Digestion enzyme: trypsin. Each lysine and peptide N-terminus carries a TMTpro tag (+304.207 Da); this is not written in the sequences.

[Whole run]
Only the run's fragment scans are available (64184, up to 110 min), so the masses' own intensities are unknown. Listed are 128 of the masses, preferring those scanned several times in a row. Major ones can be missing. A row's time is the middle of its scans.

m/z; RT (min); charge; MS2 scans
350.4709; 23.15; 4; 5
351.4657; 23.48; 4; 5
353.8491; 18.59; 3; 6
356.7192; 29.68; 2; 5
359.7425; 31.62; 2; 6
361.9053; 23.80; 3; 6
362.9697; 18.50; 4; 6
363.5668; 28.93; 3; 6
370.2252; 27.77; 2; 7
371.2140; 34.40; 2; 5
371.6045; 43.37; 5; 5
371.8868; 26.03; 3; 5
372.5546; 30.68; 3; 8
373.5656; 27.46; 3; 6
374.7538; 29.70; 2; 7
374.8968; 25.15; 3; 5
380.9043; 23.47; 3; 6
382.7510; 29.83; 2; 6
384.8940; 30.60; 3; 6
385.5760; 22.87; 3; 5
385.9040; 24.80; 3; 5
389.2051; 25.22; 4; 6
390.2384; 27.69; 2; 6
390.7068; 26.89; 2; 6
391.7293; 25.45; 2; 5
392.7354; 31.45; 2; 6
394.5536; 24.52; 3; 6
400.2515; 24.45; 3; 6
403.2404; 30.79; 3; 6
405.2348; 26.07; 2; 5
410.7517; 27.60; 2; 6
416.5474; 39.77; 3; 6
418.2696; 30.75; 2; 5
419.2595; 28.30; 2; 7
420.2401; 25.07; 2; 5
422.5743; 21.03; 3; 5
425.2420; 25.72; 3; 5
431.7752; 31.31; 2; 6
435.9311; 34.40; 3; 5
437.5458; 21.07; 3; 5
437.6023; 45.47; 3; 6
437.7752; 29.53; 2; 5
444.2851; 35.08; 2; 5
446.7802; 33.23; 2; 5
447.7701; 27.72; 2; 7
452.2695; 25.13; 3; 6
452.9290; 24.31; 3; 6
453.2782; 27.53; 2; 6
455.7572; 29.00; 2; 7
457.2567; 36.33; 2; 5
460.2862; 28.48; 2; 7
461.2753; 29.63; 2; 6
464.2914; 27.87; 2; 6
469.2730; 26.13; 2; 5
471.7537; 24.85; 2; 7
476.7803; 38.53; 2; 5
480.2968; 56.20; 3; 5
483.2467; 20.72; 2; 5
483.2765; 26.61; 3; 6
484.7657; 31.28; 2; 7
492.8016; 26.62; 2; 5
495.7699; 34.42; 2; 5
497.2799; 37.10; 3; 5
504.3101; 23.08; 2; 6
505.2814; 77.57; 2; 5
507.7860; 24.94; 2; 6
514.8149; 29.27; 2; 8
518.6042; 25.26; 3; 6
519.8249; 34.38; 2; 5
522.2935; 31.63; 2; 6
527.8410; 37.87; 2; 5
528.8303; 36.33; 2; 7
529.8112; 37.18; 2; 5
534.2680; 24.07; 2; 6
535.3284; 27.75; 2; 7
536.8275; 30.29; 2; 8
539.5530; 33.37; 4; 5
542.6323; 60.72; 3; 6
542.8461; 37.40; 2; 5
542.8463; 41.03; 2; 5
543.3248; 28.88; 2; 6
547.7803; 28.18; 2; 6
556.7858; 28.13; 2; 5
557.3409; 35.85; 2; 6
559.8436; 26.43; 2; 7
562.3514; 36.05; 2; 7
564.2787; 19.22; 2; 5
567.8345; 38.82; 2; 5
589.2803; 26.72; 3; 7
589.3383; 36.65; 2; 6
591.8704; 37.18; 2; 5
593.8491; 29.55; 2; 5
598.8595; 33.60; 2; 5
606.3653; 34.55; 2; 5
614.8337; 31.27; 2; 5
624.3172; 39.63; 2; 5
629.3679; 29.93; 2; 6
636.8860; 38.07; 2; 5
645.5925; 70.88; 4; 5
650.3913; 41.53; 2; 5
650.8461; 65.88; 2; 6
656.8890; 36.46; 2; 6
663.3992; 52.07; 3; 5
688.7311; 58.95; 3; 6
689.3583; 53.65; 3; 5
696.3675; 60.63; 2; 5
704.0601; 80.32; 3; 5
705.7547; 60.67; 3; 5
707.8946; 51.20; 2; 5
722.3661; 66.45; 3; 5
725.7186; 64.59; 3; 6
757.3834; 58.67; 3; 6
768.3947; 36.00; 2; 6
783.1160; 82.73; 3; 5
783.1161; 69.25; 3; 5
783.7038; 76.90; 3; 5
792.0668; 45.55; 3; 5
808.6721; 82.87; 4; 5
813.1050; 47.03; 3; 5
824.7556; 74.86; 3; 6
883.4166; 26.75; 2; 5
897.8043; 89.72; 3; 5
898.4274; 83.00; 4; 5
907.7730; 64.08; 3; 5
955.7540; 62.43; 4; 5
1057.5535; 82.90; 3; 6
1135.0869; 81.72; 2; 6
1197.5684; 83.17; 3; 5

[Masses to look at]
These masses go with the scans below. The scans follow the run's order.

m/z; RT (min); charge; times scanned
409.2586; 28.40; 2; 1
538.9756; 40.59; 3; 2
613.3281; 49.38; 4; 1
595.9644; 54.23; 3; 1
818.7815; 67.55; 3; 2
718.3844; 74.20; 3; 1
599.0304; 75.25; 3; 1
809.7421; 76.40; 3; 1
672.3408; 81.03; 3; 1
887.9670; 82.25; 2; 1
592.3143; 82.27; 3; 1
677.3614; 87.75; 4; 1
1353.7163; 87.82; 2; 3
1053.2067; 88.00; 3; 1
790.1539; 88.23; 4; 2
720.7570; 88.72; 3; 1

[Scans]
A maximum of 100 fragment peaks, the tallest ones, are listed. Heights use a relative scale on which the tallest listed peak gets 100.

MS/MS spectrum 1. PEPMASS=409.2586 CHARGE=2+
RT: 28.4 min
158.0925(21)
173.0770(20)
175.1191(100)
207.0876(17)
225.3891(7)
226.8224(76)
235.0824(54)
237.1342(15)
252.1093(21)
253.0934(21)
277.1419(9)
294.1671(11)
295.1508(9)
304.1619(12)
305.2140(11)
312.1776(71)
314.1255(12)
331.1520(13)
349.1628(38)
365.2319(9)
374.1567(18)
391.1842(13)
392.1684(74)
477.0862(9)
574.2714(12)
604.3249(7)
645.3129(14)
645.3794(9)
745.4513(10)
Annotation: -
Top hit: unknown

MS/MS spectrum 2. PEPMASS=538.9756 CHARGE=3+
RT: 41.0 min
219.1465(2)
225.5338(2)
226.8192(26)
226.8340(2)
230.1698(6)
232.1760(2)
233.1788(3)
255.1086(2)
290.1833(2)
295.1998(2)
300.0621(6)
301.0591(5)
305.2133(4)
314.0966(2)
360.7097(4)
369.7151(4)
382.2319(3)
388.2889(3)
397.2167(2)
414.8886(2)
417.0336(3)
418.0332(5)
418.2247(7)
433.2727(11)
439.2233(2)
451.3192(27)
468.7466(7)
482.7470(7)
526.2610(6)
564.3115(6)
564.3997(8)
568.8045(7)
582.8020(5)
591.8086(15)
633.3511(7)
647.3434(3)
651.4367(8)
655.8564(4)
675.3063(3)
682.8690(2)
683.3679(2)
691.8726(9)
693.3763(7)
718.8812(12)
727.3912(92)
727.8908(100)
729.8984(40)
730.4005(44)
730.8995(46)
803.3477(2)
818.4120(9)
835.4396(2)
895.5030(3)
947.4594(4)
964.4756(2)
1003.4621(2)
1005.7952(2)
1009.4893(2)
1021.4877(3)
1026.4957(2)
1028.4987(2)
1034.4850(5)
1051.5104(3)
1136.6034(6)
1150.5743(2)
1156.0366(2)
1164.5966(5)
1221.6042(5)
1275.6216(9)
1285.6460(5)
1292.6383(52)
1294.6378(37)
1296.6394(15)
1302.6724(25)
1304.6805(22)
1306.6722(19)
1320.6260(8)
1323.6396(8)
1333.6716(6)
Annotation:
- y1+ +K, 451.3192
- y2+ +I, 564.3997
- y3+ +S, 651.4367
- y5+ +DE, 895.5030
- b1+ +Q, 433.2727
- b2+ +M, 564.3115
- b3++ +R, 360.7097
- b4+ +D, 835.4396
- b4++, 418.2247
- b5+ +E, 964.4756
- b5++, 482.7470
- b6+ +S, 1051.5104
- b6++, 526.2610
- b7+ +I, 1164.5966
- b7++, 582.8020
- y4-NH3++, 382.2319
- b4-NH3+, 818.4120
- b5-NH3+, 947.4594
- b6-NH3+, 1034.4850
- a7+, 1136.6034
- cleaved tag, 305.2133
Top hit: QMRDESIK
Reliability: 0.99

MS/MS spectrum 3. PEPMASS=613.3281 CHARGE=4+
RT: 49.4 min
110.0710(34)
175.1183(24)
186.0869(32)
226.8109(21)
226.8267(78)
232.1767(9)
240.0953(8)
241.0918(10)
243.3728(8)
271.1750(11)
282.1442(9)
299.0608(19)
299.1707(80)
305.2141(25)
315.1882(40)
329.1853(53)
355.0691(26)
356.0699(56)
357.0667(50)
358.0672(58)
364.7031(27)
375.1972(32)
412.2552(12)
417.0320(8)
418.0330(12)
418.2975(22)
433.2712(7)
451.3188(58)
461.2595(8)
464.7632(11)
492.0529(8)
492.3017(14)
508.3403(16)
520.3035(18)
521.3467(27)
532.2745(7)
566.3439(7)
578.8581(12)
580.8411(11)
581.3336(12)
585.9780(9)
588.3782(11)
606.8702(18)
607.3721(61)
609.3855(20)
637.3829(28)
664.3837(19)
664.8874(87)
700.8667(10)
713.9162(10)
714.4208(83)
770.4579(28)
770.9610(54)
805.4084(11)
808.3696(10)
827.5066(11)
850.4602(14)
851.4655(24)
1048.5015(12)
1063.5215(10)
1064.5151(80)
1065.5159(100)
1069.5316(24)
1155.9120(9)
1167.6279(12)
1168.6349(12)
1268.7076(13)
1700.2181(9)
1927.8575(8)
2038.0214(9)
Annotation:
- y1+ +K, 451.3188
- y2+ +D, 566.3439
- y3+ +A, 637.3829
- y5++ +HF, 461.2595
- y13++, 805.4084
- b1+ +Q, 433.2712
- b2+ +S, 520.3035
- b3++ +H, 329.1853
- b4++ +A, 364.7031
- b6++ +IS, 464.7632
- immonium H, 110.0710
- cleaved tag, 305.2141
Top hit: QSHAISTASGVGEHFADK
Reliability: 0.99

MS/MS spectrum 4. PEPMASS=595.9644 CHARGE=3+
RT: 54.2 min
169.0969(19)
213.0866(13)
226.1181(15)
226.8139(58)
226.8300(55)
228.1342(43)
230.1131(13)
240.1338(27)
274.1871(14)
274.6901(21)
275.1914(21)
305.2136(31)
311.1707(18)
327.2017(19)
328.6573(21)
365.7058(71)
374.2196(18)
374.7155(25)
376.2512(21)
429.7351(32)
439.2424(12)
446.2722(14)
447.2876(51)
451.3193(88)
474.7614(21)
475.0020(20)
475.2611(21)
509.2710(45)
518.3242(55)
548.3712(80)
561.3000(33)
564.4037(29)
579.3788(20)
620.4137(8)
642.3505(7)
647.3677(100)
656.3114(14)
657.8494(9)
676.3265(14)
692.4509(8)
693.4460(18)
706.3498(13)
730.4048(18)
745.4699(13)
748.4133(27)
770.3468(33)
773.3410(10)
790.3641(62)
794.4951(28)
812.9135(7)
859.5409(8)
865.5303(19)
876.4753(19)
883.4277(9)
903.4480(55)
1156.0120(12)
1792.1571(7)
Annotation:
- y4+, 446.2722
- y5+ +D, 561.3000
- y6+ +D, 676.3265
- y7+ +N, 790.3641
- y8+ +I, 903.4480
- b2+ +M[+15.9949]G, 509.2710
- b3+ +M[+15.9949], 656.3114
- b4+ +N, 770.3468
- b5+ +I, 883.4277
- y7-NH3+, 773.3410
- b4-CH4SO+, 706.3498
- cleaved tag, 305.2136
Top hit: M[+15.9949]GM[+15.9949]NIINDDITGR
Reliability: 0.99
Probably mixed in: AAAETQAATAASVAPAAAPK (4+), giving b2+ 447.2876, y1+ 451.3193, b3+ 518.3242, y2+ 548.3712, b4+ 647.3677, b5+ 748.4133, b6+ 876.4753

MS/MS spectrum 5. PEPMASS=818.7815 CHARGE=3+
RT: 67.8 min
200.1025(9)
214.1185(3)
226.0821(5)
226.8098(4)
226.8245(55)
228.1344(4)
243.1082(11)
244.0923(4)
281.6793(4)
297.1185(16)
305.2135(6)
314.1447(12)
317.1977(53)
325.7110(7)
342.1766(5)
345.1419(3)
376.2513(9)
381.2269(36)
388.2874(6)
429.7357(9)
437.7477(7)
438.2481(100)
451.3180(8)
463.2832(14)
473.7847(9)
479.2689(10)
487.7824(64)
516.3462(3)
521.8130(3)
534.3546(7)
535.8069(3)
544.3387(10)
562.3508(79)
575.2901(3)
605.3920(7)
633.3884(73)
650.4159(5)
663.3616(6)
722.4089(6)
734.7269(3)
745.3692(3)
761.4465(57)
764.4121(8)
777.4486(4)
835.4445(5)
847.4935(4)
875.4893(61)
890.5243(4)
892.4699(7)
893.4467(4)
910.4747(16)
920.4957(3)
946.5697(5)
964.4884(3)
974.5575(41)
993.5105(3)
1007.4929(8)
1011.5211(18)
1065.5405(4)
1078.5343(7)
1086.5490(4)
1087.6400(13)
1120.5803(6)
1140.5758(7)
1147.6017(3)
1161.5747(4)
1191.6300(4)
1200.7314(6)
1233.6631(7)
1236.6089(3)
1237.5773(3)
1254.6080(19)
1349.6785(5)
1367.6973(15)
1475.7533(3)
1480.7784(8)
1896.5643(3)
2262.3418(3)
Annotation:
- y6+, 910.4747
- y7+ +T, 1011.5211
- y8+ +E, 1140.5758
- y9+ +N, 1254.6080
- y10+ +L, 1367.6973
- y11+ +I, 1480.7784
- b1+ +A, 376.2513
- b2+ +S, 463.2832
- b3+ +V, 562.3508
- b4+ +A, 633.3884
- b5+ +Q, 761.4465
- b6+ +N, 875.4893
- b7+ +V, 974.5575
- b8+ +I, 1087.6400
- b9+ +L, 1200.7314
- y4-H2O+, 345.1419
- y6-H2O+, 892.4699
- y6-NH3+, 893.4467
- y7-H2O+, 993.5105
- y9-H2O+, 1236.6089
- y9-NH3+, 1237.5773
- y10-H2O+, 1349.6785
- b3-H2O+, 544.3387
- a3+, 534.3546
- a4+, 605.3920
- a6+, 847.4935
- internal-AQ, 200.1025
- internal-NV, 214.1185
- internal-NE-H2O, 226.0821
- internal-LN, 228.1344
- internal-QN, 243.1082
- internal-NE, 244.0923
- internal-AQN, 314.1447
- internal-QNV, 342.1766
- internal-KDD, 663.3616
- internal-TKDD, 764.4121
- cleaved tag, 305.2135
Top hit: ASVAQNVILNETKDDATG
Reliability: 0.99

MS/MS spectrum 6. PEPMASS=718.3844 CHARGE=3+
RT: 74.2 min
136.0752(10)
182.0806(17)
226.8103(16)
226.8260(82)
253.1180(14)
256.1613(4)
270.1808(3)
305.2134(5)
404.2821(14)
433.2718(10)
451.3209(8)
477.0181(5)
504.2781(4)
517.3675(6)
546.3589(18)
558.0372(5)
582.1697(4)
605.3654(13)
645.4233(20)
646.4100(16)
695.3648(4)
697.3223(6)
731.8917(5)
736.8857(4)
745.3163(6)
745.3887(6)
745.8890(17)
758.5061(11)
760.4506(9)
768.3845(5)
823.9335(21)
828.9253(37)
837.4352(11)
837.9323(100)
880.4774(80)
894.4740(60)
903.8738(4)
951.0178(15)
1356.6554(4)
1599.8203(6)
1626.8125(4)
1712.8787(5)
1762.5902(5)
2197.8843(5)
Annotation:
- y1+ +Y, 182.0806
- y2+ +A, 253.1180
- b1+ +V, 404.2821
- b2+ +L, 517.3675
- b3+ +E, 646.4100
- b4+ +N, 760.4506
- b10++, 695.3648
- b11++ +T, 745.8890
- b13++ +PS, 837.9323
- b14++ +I, 894.4740
- b15++ +I, 951.0178
- b11-H2O++, 736.8857
- b13-H2O++, 828.9253
- immonium Y, 136.0752
- cleaved tag, 305.2134
Top hit: VLENAEGDRTTPSIIAY
Reliability: 0.99

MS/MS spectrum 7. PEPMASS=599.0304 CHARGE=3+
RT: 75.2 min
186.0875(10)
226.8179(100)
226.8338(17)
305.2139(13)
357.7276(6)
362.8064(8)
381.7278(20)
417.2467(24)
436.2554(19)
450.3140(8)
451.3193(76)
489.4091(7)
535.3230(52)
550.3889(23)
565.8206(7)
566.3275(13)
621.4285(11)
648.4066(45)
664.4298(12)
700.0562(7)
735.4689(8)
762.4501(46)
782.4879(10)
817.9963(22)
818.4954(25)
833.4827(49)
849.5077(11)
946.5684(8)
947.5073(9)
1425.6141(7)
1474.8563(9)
Annotation:
- y1+ +K, 451.3193
- y2+ +V, 550.3889
- y3+ +N, 664.4298
- y4+ +A, 735.4689
- y5+ +N, 849.5077
- b1+ +M, 436.2554
- b2+ +V, 535.3230
- b3+ +I, 648.4066
- b4+ +N, 762.4501
- b5+ +A, 833.4827
- b6+ +L, 946.5684
- y8-NH3++, 565.8206
- internal-NA, 186.0875
- cleaved tag, 305.2139
Top hit: MVINALNANVK
Reliability: 0.99

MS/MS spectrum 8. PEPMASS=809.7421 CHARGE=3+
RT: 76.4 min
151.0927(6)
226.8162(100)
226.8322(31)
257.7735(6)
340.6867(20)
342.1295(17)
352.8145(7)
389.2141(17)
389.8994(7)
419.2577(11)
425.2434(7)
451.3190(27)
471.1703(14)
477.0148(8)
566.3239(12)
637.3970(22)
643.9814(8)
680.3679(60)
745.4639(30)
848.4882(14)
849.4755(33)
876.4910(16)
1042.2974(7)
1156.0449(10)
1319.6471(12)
Annotation:
- y1+ +K, 451.3190
- y2+ +W, 637.3970
- y4+ +PD, 849.4755
- y4++, 425.2434
- y8+, 1319.6471
- b1+ +N, 419.2577
- b2+ +F, 566.3239
- b3+ +N, 680.3679
- b5+ +PV, 876.4910
- a5+, 848.4882
- internal-PED, 342.1295
- internal-PEDE, 471.1703
Top hit: NFNPVMTPEDEPDWK
Reliability: 0.99

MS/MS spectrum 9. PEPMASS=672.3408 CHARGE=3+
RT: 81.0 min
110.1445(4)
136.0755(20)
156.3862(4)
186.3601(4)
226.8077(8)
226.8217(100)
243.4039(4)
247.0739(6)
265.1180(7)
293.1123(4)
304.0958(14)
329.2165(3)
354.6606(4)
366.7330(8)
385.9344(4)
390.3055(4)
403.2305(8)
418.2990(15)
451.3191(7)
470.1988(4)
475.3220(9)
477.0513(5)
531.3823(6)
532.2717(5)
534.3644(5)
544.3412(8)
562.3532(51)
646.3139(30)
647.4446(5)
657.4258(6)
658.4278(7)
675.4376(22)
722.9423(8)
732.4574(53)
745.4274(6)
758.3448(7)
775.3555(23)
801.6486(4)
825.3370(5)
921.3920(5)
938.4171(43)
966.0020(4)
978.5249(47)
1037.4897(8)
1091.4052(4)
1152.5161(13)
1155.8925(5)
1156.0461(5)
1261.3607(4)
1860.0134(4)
Annotation:
- y3+ +RDL, 403.2305
- y4+ +E, 532.2717
- y5+ +N, 646.3139
- y6+ +E, 775.3555
- y7+ +Y, 938.4171
- y8+ +V, 1037.4897
- y9+ +D, 1152.5161
- b1+ +I, 418.2990
- b2+ +G, 475.3220
- b3+ +S, 562.3532
- b4+ +L, 675.4376
- b5+ +G, 732.4574
- b7+ +MD, 978.5249
- y7-NH3+, 921.3920
- b3-H2O+, 544.3412
- b4-H2O+, 657.4258
- a1+, 390.3055
- a4+, 647.4446
- internal-MD, 247.0739
- internal-YE-CO, 265.1180
- internal-YE, 293.1123
- internal-GMD, 304.0958
- immonium Y, 136.0755
Top hit: IGSLGMDVYENERDL
Reliability: 0.99

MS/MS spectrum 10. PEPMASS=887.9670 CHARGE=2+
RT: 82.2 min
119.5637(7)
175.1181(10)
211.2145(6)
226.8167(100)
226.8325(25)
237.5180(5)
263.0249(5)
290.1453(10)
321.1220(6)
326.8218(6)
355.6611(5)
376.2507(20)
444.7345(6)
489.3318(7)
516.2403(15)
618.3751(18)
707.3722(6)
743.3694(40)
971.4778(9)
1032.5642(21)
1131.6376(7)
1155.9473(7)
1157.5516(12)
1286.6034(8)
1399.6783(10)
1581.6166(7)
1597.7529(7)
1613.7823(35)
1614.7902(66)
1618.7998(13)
Annotation:
- y1+ +R, 175.1181
- y2+ +D, 290.1453
- y4+ +PE, 516.2403
- y6+ +VQ, 743.3694
- y8+ +LD, 971.4778
- y9+ +W, 1157.5516
- y10+ +E, 1286.6034
- y11+ +L, 1399.6783
- b1+ +A, 376.2507
- b2+ +L, 489.3318
- b3+ +E, 618.3751
- b6+ +WLD, 1032.5642
- b7+ +V, 1131.6376
Top hit: ALEWLDVQPEDR
Reliability: 0.99

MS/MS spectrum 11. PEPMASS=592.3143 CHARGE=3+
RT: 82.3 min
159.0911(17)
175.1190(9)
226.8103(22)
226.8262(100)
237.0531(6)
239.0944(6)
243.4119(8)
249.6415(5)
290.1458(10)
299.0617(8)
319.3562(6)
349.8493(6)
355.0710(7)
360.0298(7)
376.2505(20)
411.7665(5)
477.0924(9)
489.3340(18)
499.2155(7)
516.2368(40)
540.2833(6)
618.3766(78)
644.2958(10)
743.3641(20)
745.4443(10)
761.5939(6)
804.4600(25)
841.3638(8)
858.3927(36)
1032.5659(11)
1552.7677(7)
Same neutral mass as scan 10, at another charge and at about the same time. Shared peaks include scan 10's b1+, b2+, b3+, b6+, y1+, y2+, y4+ and y6+.
Annotation:
- y1+ +R, 175.1190
- y2+ +D, 290.1458
- y4+ +PE, 516.2368
- y5+ +Q, 644.2958
- y6+ +V, 743.3641
- y7+ +D, 858.3927
- b1+ +A, 376.2505
- b2+ +L, 489.3340
- b3+ +E, 618.3766
- b4+ +W, 804.4600
- b6+ +LD, 1032.5659
- y4-NH3+, 499.2155
- y7-NH3+, 841.3638
- immonium W, 159.0911
Top hit: ALEWLDVQPEDR
Reliability: 0.99

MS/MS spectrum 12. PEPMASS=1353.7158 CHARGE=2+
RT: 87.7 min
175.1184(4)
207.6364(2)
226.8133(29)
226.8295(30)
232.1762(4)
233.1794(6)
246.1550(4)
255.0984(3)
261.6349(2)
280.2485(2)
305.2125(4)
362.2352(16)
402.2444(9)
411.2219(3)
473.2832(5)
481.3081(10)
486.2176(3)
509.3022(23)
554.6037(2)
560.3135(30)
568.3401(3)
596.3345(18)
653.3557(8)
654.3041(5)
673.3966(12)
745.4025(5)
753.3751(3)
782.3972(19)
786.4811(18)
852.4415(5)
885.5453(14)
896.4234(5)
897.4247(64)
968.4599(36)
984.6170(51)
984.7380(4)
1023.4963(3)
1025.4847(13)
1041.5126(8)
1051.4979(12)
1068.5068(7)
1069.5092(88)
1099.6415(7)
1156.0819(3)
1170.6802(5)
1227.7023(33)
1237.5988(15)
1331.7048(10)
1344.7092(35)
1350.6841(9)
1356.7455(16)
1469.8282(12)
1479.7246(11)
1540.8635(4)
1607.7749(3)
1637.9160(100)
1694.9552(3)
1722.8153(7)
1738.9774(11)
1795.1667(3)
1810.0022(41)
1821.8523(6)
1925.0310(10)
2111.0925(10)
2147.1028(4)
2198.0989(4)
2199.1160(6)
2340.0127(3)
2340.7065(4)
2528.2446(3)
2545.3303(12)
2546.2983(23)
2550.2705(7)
Annotation:
- y1+ +R, 175.1184
- y2+ +A, 246.1550
- y4+ +GV, 402.2444
- y5+ +A, 473.2832
- y6+ +S, 560.3135
- y7+ +I, 673.3966
- y8+ +L, 786.4811
- y9+ +V, 885.5453
- y10+ +V, 984.6170
- y11+ +D, 1099.6415
- y12+ +A, 1170.6802
- y13+ +G, 1227.7023
- y14+ +E, 1356.7455
- y15+ +L, 1469.8282
- y16+ +A, 1540.8635
- y17+ +P, 1637.9160
- y18+ +T, 1738.9774
- y19+ +A, 1810.0022
- y20+ +D, 1925.0310
- y22+ +GE, 2111.0925
- b1+ +G, 362.2352
- b2+ +F, 509.3022
- b3+ +S, 596.3345
- b4+ +G, 653.3557
- b5+ +E, 782.3972
- b6+ +D, 897.4247
- b7+ +A, 968.4599
- b8+ +T, 1069.5092
- b10+ +PA, 1237.5988
- b11+ +L, 1350.6841
- b12+ +E, 1479.7246
- b14+ +GA, 1607.7749
- b15+ +D, 1722.8153
- b19+, 2147.1028
- b8-H2O+, 1051.4979
- a2+, 481.3081
- a3+, 568.3401
- a8+, 1041.5126
- precursor-H2O++, 1344.7092
- internal-PALE, 411.2219
- cleaved tag, 305.2125
Top hit: GFSGEDATPALEGADVVLISAGVAR
Reliability: 0.99

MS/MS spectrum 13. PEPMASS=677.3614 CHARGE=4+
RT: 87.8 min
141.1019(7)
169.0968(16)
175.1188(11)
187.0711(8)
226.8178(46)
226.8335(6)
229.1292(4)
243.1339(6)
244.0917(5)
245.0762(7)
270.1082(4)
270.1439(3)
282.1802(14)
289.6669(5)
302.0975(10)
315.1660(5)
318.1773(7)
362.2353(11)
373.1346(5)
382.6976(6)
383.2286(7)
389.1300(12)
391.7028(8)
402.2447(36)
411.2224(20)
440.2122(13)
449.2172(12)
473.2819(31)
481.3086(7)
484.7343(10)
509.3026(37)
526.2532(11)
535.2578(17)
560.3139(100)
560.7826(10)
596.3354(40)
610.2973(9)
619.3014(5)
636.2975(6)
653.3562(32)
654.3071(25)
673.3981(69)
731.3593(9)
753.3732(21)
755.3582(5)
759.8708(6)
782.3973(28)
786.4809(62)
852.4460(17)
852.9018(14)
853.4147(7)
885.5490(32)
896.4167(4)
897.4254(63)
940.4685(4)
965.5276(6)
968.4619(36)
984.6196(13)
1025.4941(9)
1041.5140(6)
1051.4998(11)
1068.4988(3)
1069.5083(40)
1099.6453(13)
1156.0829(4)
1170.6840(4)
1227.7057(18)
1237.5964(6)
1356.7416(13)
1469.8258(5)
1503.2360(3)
Same neutral mass as scan 12, in a different charge state and at about the same time. Recurring here: that scan's y8+, y9+, y10+, y11+, y12+, y13+, y14+ and y15+.
Annotation:
- y1+ +R, 175.1188
- y4+ +GVA, 402.2447
- y5+ +A, 473.2819
- y6+ +S, 560.3139
- y7+ +I, 673.3981
- y8+ +L, 786.4809
- y9+ +V, 885.5490
- y10+ +V, 984.6196
- y11+ +D, 1099.6453
- y12+ +A, 1170.6840
- y13+ +G, 1227.7057
- y14+ +E, 1356.7416
- y15+ +L, 1469.8258
- b1+ +G, 362.2353
- b2+ +F, 509.3026
- b3+ +S, 596.3354
- b4+ +G, 653.3562
- b5+ +E, 782.3973
- b6+ +D, 897.4254
- b7+ +A, 968.4619
- b8+ +T, 1069.5083
- b10+ +PA, 1237.5964
- y2-NH3+, 229.1292
- b8-H2O+, 1051.4998
- a2+, 481.3086
- a7+, 940.4685
- a8+, 1041.5140
- internal-PA-CO, 141.1019
- internal-PA, 169.0968
- internal-GE, 187.0711
- internal-LE, 243.1339
- internal-GAD, 244.0917
- internal-ED, 245.0762
- internal-ATP, 270.1439
- internal-PAL, 282.1802
- internal-GED, 302.0975
- internal-SAGV, 315.1660
- internal-GEDA, 373.1346
- internal-TPAL, 383.2286
- internal-SGED, 389.1300
- internal-PALE, 411.2224
Top hit: GFSGEDATPALEGADVVLISAGVAR
Reliability: 0.99

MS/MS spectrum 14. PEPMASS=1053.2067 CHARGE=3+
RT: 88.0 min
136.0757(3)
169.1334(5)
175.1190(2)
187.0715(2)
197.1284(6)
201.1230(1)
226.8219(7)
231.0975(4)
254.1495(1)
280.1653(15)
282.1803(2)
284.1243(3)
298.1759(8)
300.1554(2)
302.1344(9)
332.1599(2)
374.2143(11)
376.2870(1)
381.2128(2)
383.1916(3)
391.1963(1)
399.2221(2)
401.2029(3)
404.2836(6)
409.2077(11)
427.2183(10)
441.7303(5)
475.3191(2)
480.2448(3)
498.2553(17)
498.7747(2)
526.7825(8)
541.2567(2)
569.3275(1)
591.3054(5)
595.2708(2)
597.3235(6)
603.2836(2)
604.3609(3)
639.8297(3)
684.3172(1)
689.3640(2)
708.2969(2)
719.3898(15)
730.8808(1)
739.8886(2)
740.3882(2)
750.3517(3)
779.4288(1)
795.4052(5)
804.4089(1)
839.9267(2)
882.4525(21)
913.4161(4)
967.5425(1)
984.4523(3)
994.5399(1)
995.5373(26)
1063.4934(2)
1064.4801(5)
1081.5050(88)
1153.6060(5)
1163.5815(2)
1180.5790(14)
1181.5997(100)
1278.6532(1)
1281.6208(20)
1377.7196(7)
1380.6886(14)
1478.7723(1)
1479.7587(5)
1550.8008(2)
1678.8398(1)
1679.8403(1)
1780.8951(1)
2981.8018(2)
Annotation:
- y1+ +R, 175.1190
- y3+ +AQ, 374.2143
- y5+ +ND, 603.2836
- y6+ +F, 750.3517
- y7+ +Y, 913.4161
- y8+ +A, 984.4523
- y9+ +P, 1081.5050
- y9++, 541.2567
- y10+ +V, 1180.5790
- y11+ +T, 1281.6208
- y12+ +V, 1380.6886
- y13+ +V, 1479.7587
- y13++, 740.3882
- y14+ +A, 1550.8008
- y15+ +E, 1679.8403
- y16+ +T, 1780.8951
- b1+ +V, 404.2836
- b2+ +A, 475.3191
- b3+ +E, 604.3609
- b4+ +D, 719.3898
- b5+ +Y, 882.4525
- b6+ +L, 995.5373
- b8+ +GE, 1181.5997
- b9+ +P, 1278.6532
- b10+ +V, 1377.7196
- b11+ +T, 1478.7723
- b13+ +EA, 1678.8398
- y9-H2O+, 1063.4934
- y9-NH3+, 1064.4801
- b8-H2O+, 1163.5815
- a1+, 376.2870
- a6+, 967.5425
- a8+, 1153.6060
- internal-PV-CO, 169.1334
- internal-GE, 187.0715
- internal-PV, 197.1284
- internal-VT, 201.1230
- internal-TE, 231.0975
- internal-PVT-H2O, 280.1653
- internal-GEP, 284.1243
- internal-PVT, 298.1759
- internal-LGE, 300.1554
- internal-TEA, 302.1344
- internal-PAY, 332.1599
- internal-GEPV, 383.1916
- internal-EAVV, 399.2221
- internal-VTEA, 401.2029
- internal-EPVT, 427.2183
- internal-PVTEA, 498.2553
- internal-PVTEAV, 597.3235
- internal-PAYFND, 708.2969
- immonium Y, 136.0757
Top hit: VAEDYLGEPVTEAVVTVPAYFNDAQR
Reliability: 0.99

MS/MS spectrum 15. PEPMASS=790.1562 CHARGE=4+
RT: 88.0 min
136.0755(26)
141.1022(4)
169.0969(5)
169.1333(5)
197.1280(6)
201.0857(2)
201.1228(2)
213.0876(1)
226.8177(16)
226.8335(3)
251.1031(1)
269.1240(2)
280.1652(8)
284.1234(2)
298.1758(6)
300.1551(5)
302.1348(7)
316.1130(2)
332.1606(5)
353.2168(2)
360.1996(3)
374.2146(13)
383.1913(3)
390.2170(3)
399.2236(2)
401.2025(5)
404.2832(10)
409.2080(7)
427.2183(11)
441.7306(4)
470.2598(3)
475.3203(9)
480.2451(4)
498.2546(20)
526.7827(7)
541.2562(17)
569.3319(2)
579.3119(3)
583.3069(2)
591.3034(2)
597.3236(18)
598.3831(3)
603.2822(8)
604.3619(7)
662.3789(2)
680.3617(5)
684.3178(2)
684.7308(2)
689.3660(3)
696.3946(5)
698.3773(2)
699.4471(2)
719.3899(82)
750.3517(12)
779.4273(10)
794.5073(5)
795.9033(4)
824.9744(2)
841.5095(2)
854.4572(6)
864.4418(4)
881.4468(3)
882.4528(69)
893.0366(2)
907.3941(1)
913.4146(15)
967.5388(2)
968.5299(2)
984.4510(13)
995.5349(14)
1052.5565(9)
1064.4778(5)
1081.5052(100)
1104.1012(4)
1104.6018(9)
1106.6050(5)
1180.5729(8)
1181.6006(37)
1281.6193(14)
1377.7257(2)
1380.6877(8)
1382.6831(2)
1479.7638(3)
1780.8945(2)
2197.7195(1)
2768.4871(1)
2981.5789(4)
Same neutral mass as scan 14, at another charge and at about the same time. The peaks in common include that scan's y8+, y9+, y9++, y10+, y11+, y12+, y13+ and y16+.
Annotation:
- y3+ +AQR, 374.2146
- y5+ +ND, 603.2822
- y6+ +F, 750.3517
- y7+ +Y, 913.4146
- y8+ +A, 984.4510
- y9+ +P, 1081.5052
- y9++, 541.2562
- y10+ +V, 1180.5729
- y11+ +T, 1281.6193
- y12+ +V, 1380.6877
- y13+ +V, 1479.7638
- y16+ +TEA, 1780.8945
- b1+ +V, 404.2832
- b2+ +A, 475.3203
- b3+ +E, 604.3619
- b4+ +D, 719.3899
- b5+ +Y, 882.4528
- b6+ +L, 995.5349
- b7+ +G, 1052.5565
- b8+ +E, 1181.6006
- b10+ +PV, 1377.7257
- y9-NH3+, 1064.4778
- b5-H2O+, 864.4418
- a5+, 854.4572
- a6+, 967.5388
- internal-PA-CO, 141.1022
- internal-PA, 169.0969
- internal-PV-CO, 169.1333
- internal-PV, 197.1280
- internal-AE, 201.0857
- internal-VT, 201.1228
- internal-PVT-H2O, 280.1652
- internal-GEP, 284.1234
- internal-PVT, 298.1758
- internal-LGE, 300.1551
- internal-TEA, 302.1348
- internal-AED, 316.1130
- internal-PAY, 332.1606
- internal-GEPV, 383.1913
- internal-EAVV, 399.2236
- internal-VTEA, 401.2025
- internal-EPVT, 427.2183
- internal-PVTEA, 498.2546
- internal-PVTEAV, 597.3236
- immonium Y, 136.0755
Top hit: VAEDYLGEPVTEAVVTVPAYFNDAQR
Reliability: 0.99

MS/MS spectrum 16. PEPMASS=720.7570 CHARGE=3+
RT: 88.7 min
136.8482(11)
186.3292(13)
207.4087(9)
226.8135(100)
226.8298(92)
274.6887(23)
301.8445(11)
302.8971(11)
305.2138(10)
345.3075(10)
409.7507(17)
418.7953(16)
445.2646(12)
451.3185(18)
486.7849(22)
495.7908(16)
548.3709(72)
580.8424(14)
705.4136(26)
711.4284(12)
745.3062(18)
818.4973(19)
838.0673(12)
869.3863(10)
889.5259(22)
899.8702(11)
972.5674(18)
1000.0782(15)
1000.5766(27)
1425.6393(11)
Annotation:
- y1+ +K, 451.3185
- y2+ +P, 548.3709
- y2++, 274.6887
- y3+ +Y, 711.4284
- y6+ +AAF, 1000.5766
- b4+, 705.4136
- b5+ +I, 818.4973
- b6+ +A, 889.5259
- b7-H2O+, 972.5674
- cleaved tag, 305.2138
Top hit: LTEGIATLGAAFYPK
Reliability: 0.99

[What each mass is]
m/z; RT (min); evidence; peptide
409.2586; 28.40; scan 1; no label
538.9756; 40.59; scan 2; QMRDESIK
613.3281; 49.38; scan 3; QSHAISTASGVGEHFADK
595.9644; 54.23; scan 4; M[+15.9949]GM[+15.9949]NIINDDITGR
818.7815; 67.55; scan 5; ASVAQNVILNETKDDATG
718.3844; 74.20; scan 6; VLENAEGDRTTPSIIAY
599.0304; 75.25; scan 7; MVINALNANVK
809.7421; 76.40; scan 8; NFNPVMTPEDEPDWK
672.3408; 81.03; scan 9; IGSLGMDVYENERDL
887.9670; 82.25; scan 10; ALEWLDVQPEDR
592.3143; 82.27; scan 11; ALEWLDVQPEDR
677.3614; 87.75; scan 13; GFSGEDATPALEGADVVLISAGVAR
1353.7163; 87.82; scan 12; GFSGEDATPALEGADVVLISAGVAR
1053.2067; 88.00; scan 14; VAEDYLGEPVTEAVVTVPAYFNDAQR
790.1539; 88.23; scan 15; VAEDYLGEPVTEAVVTVPAYFNDAQR
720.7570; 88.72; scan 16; LTEGIATLGAAFYPK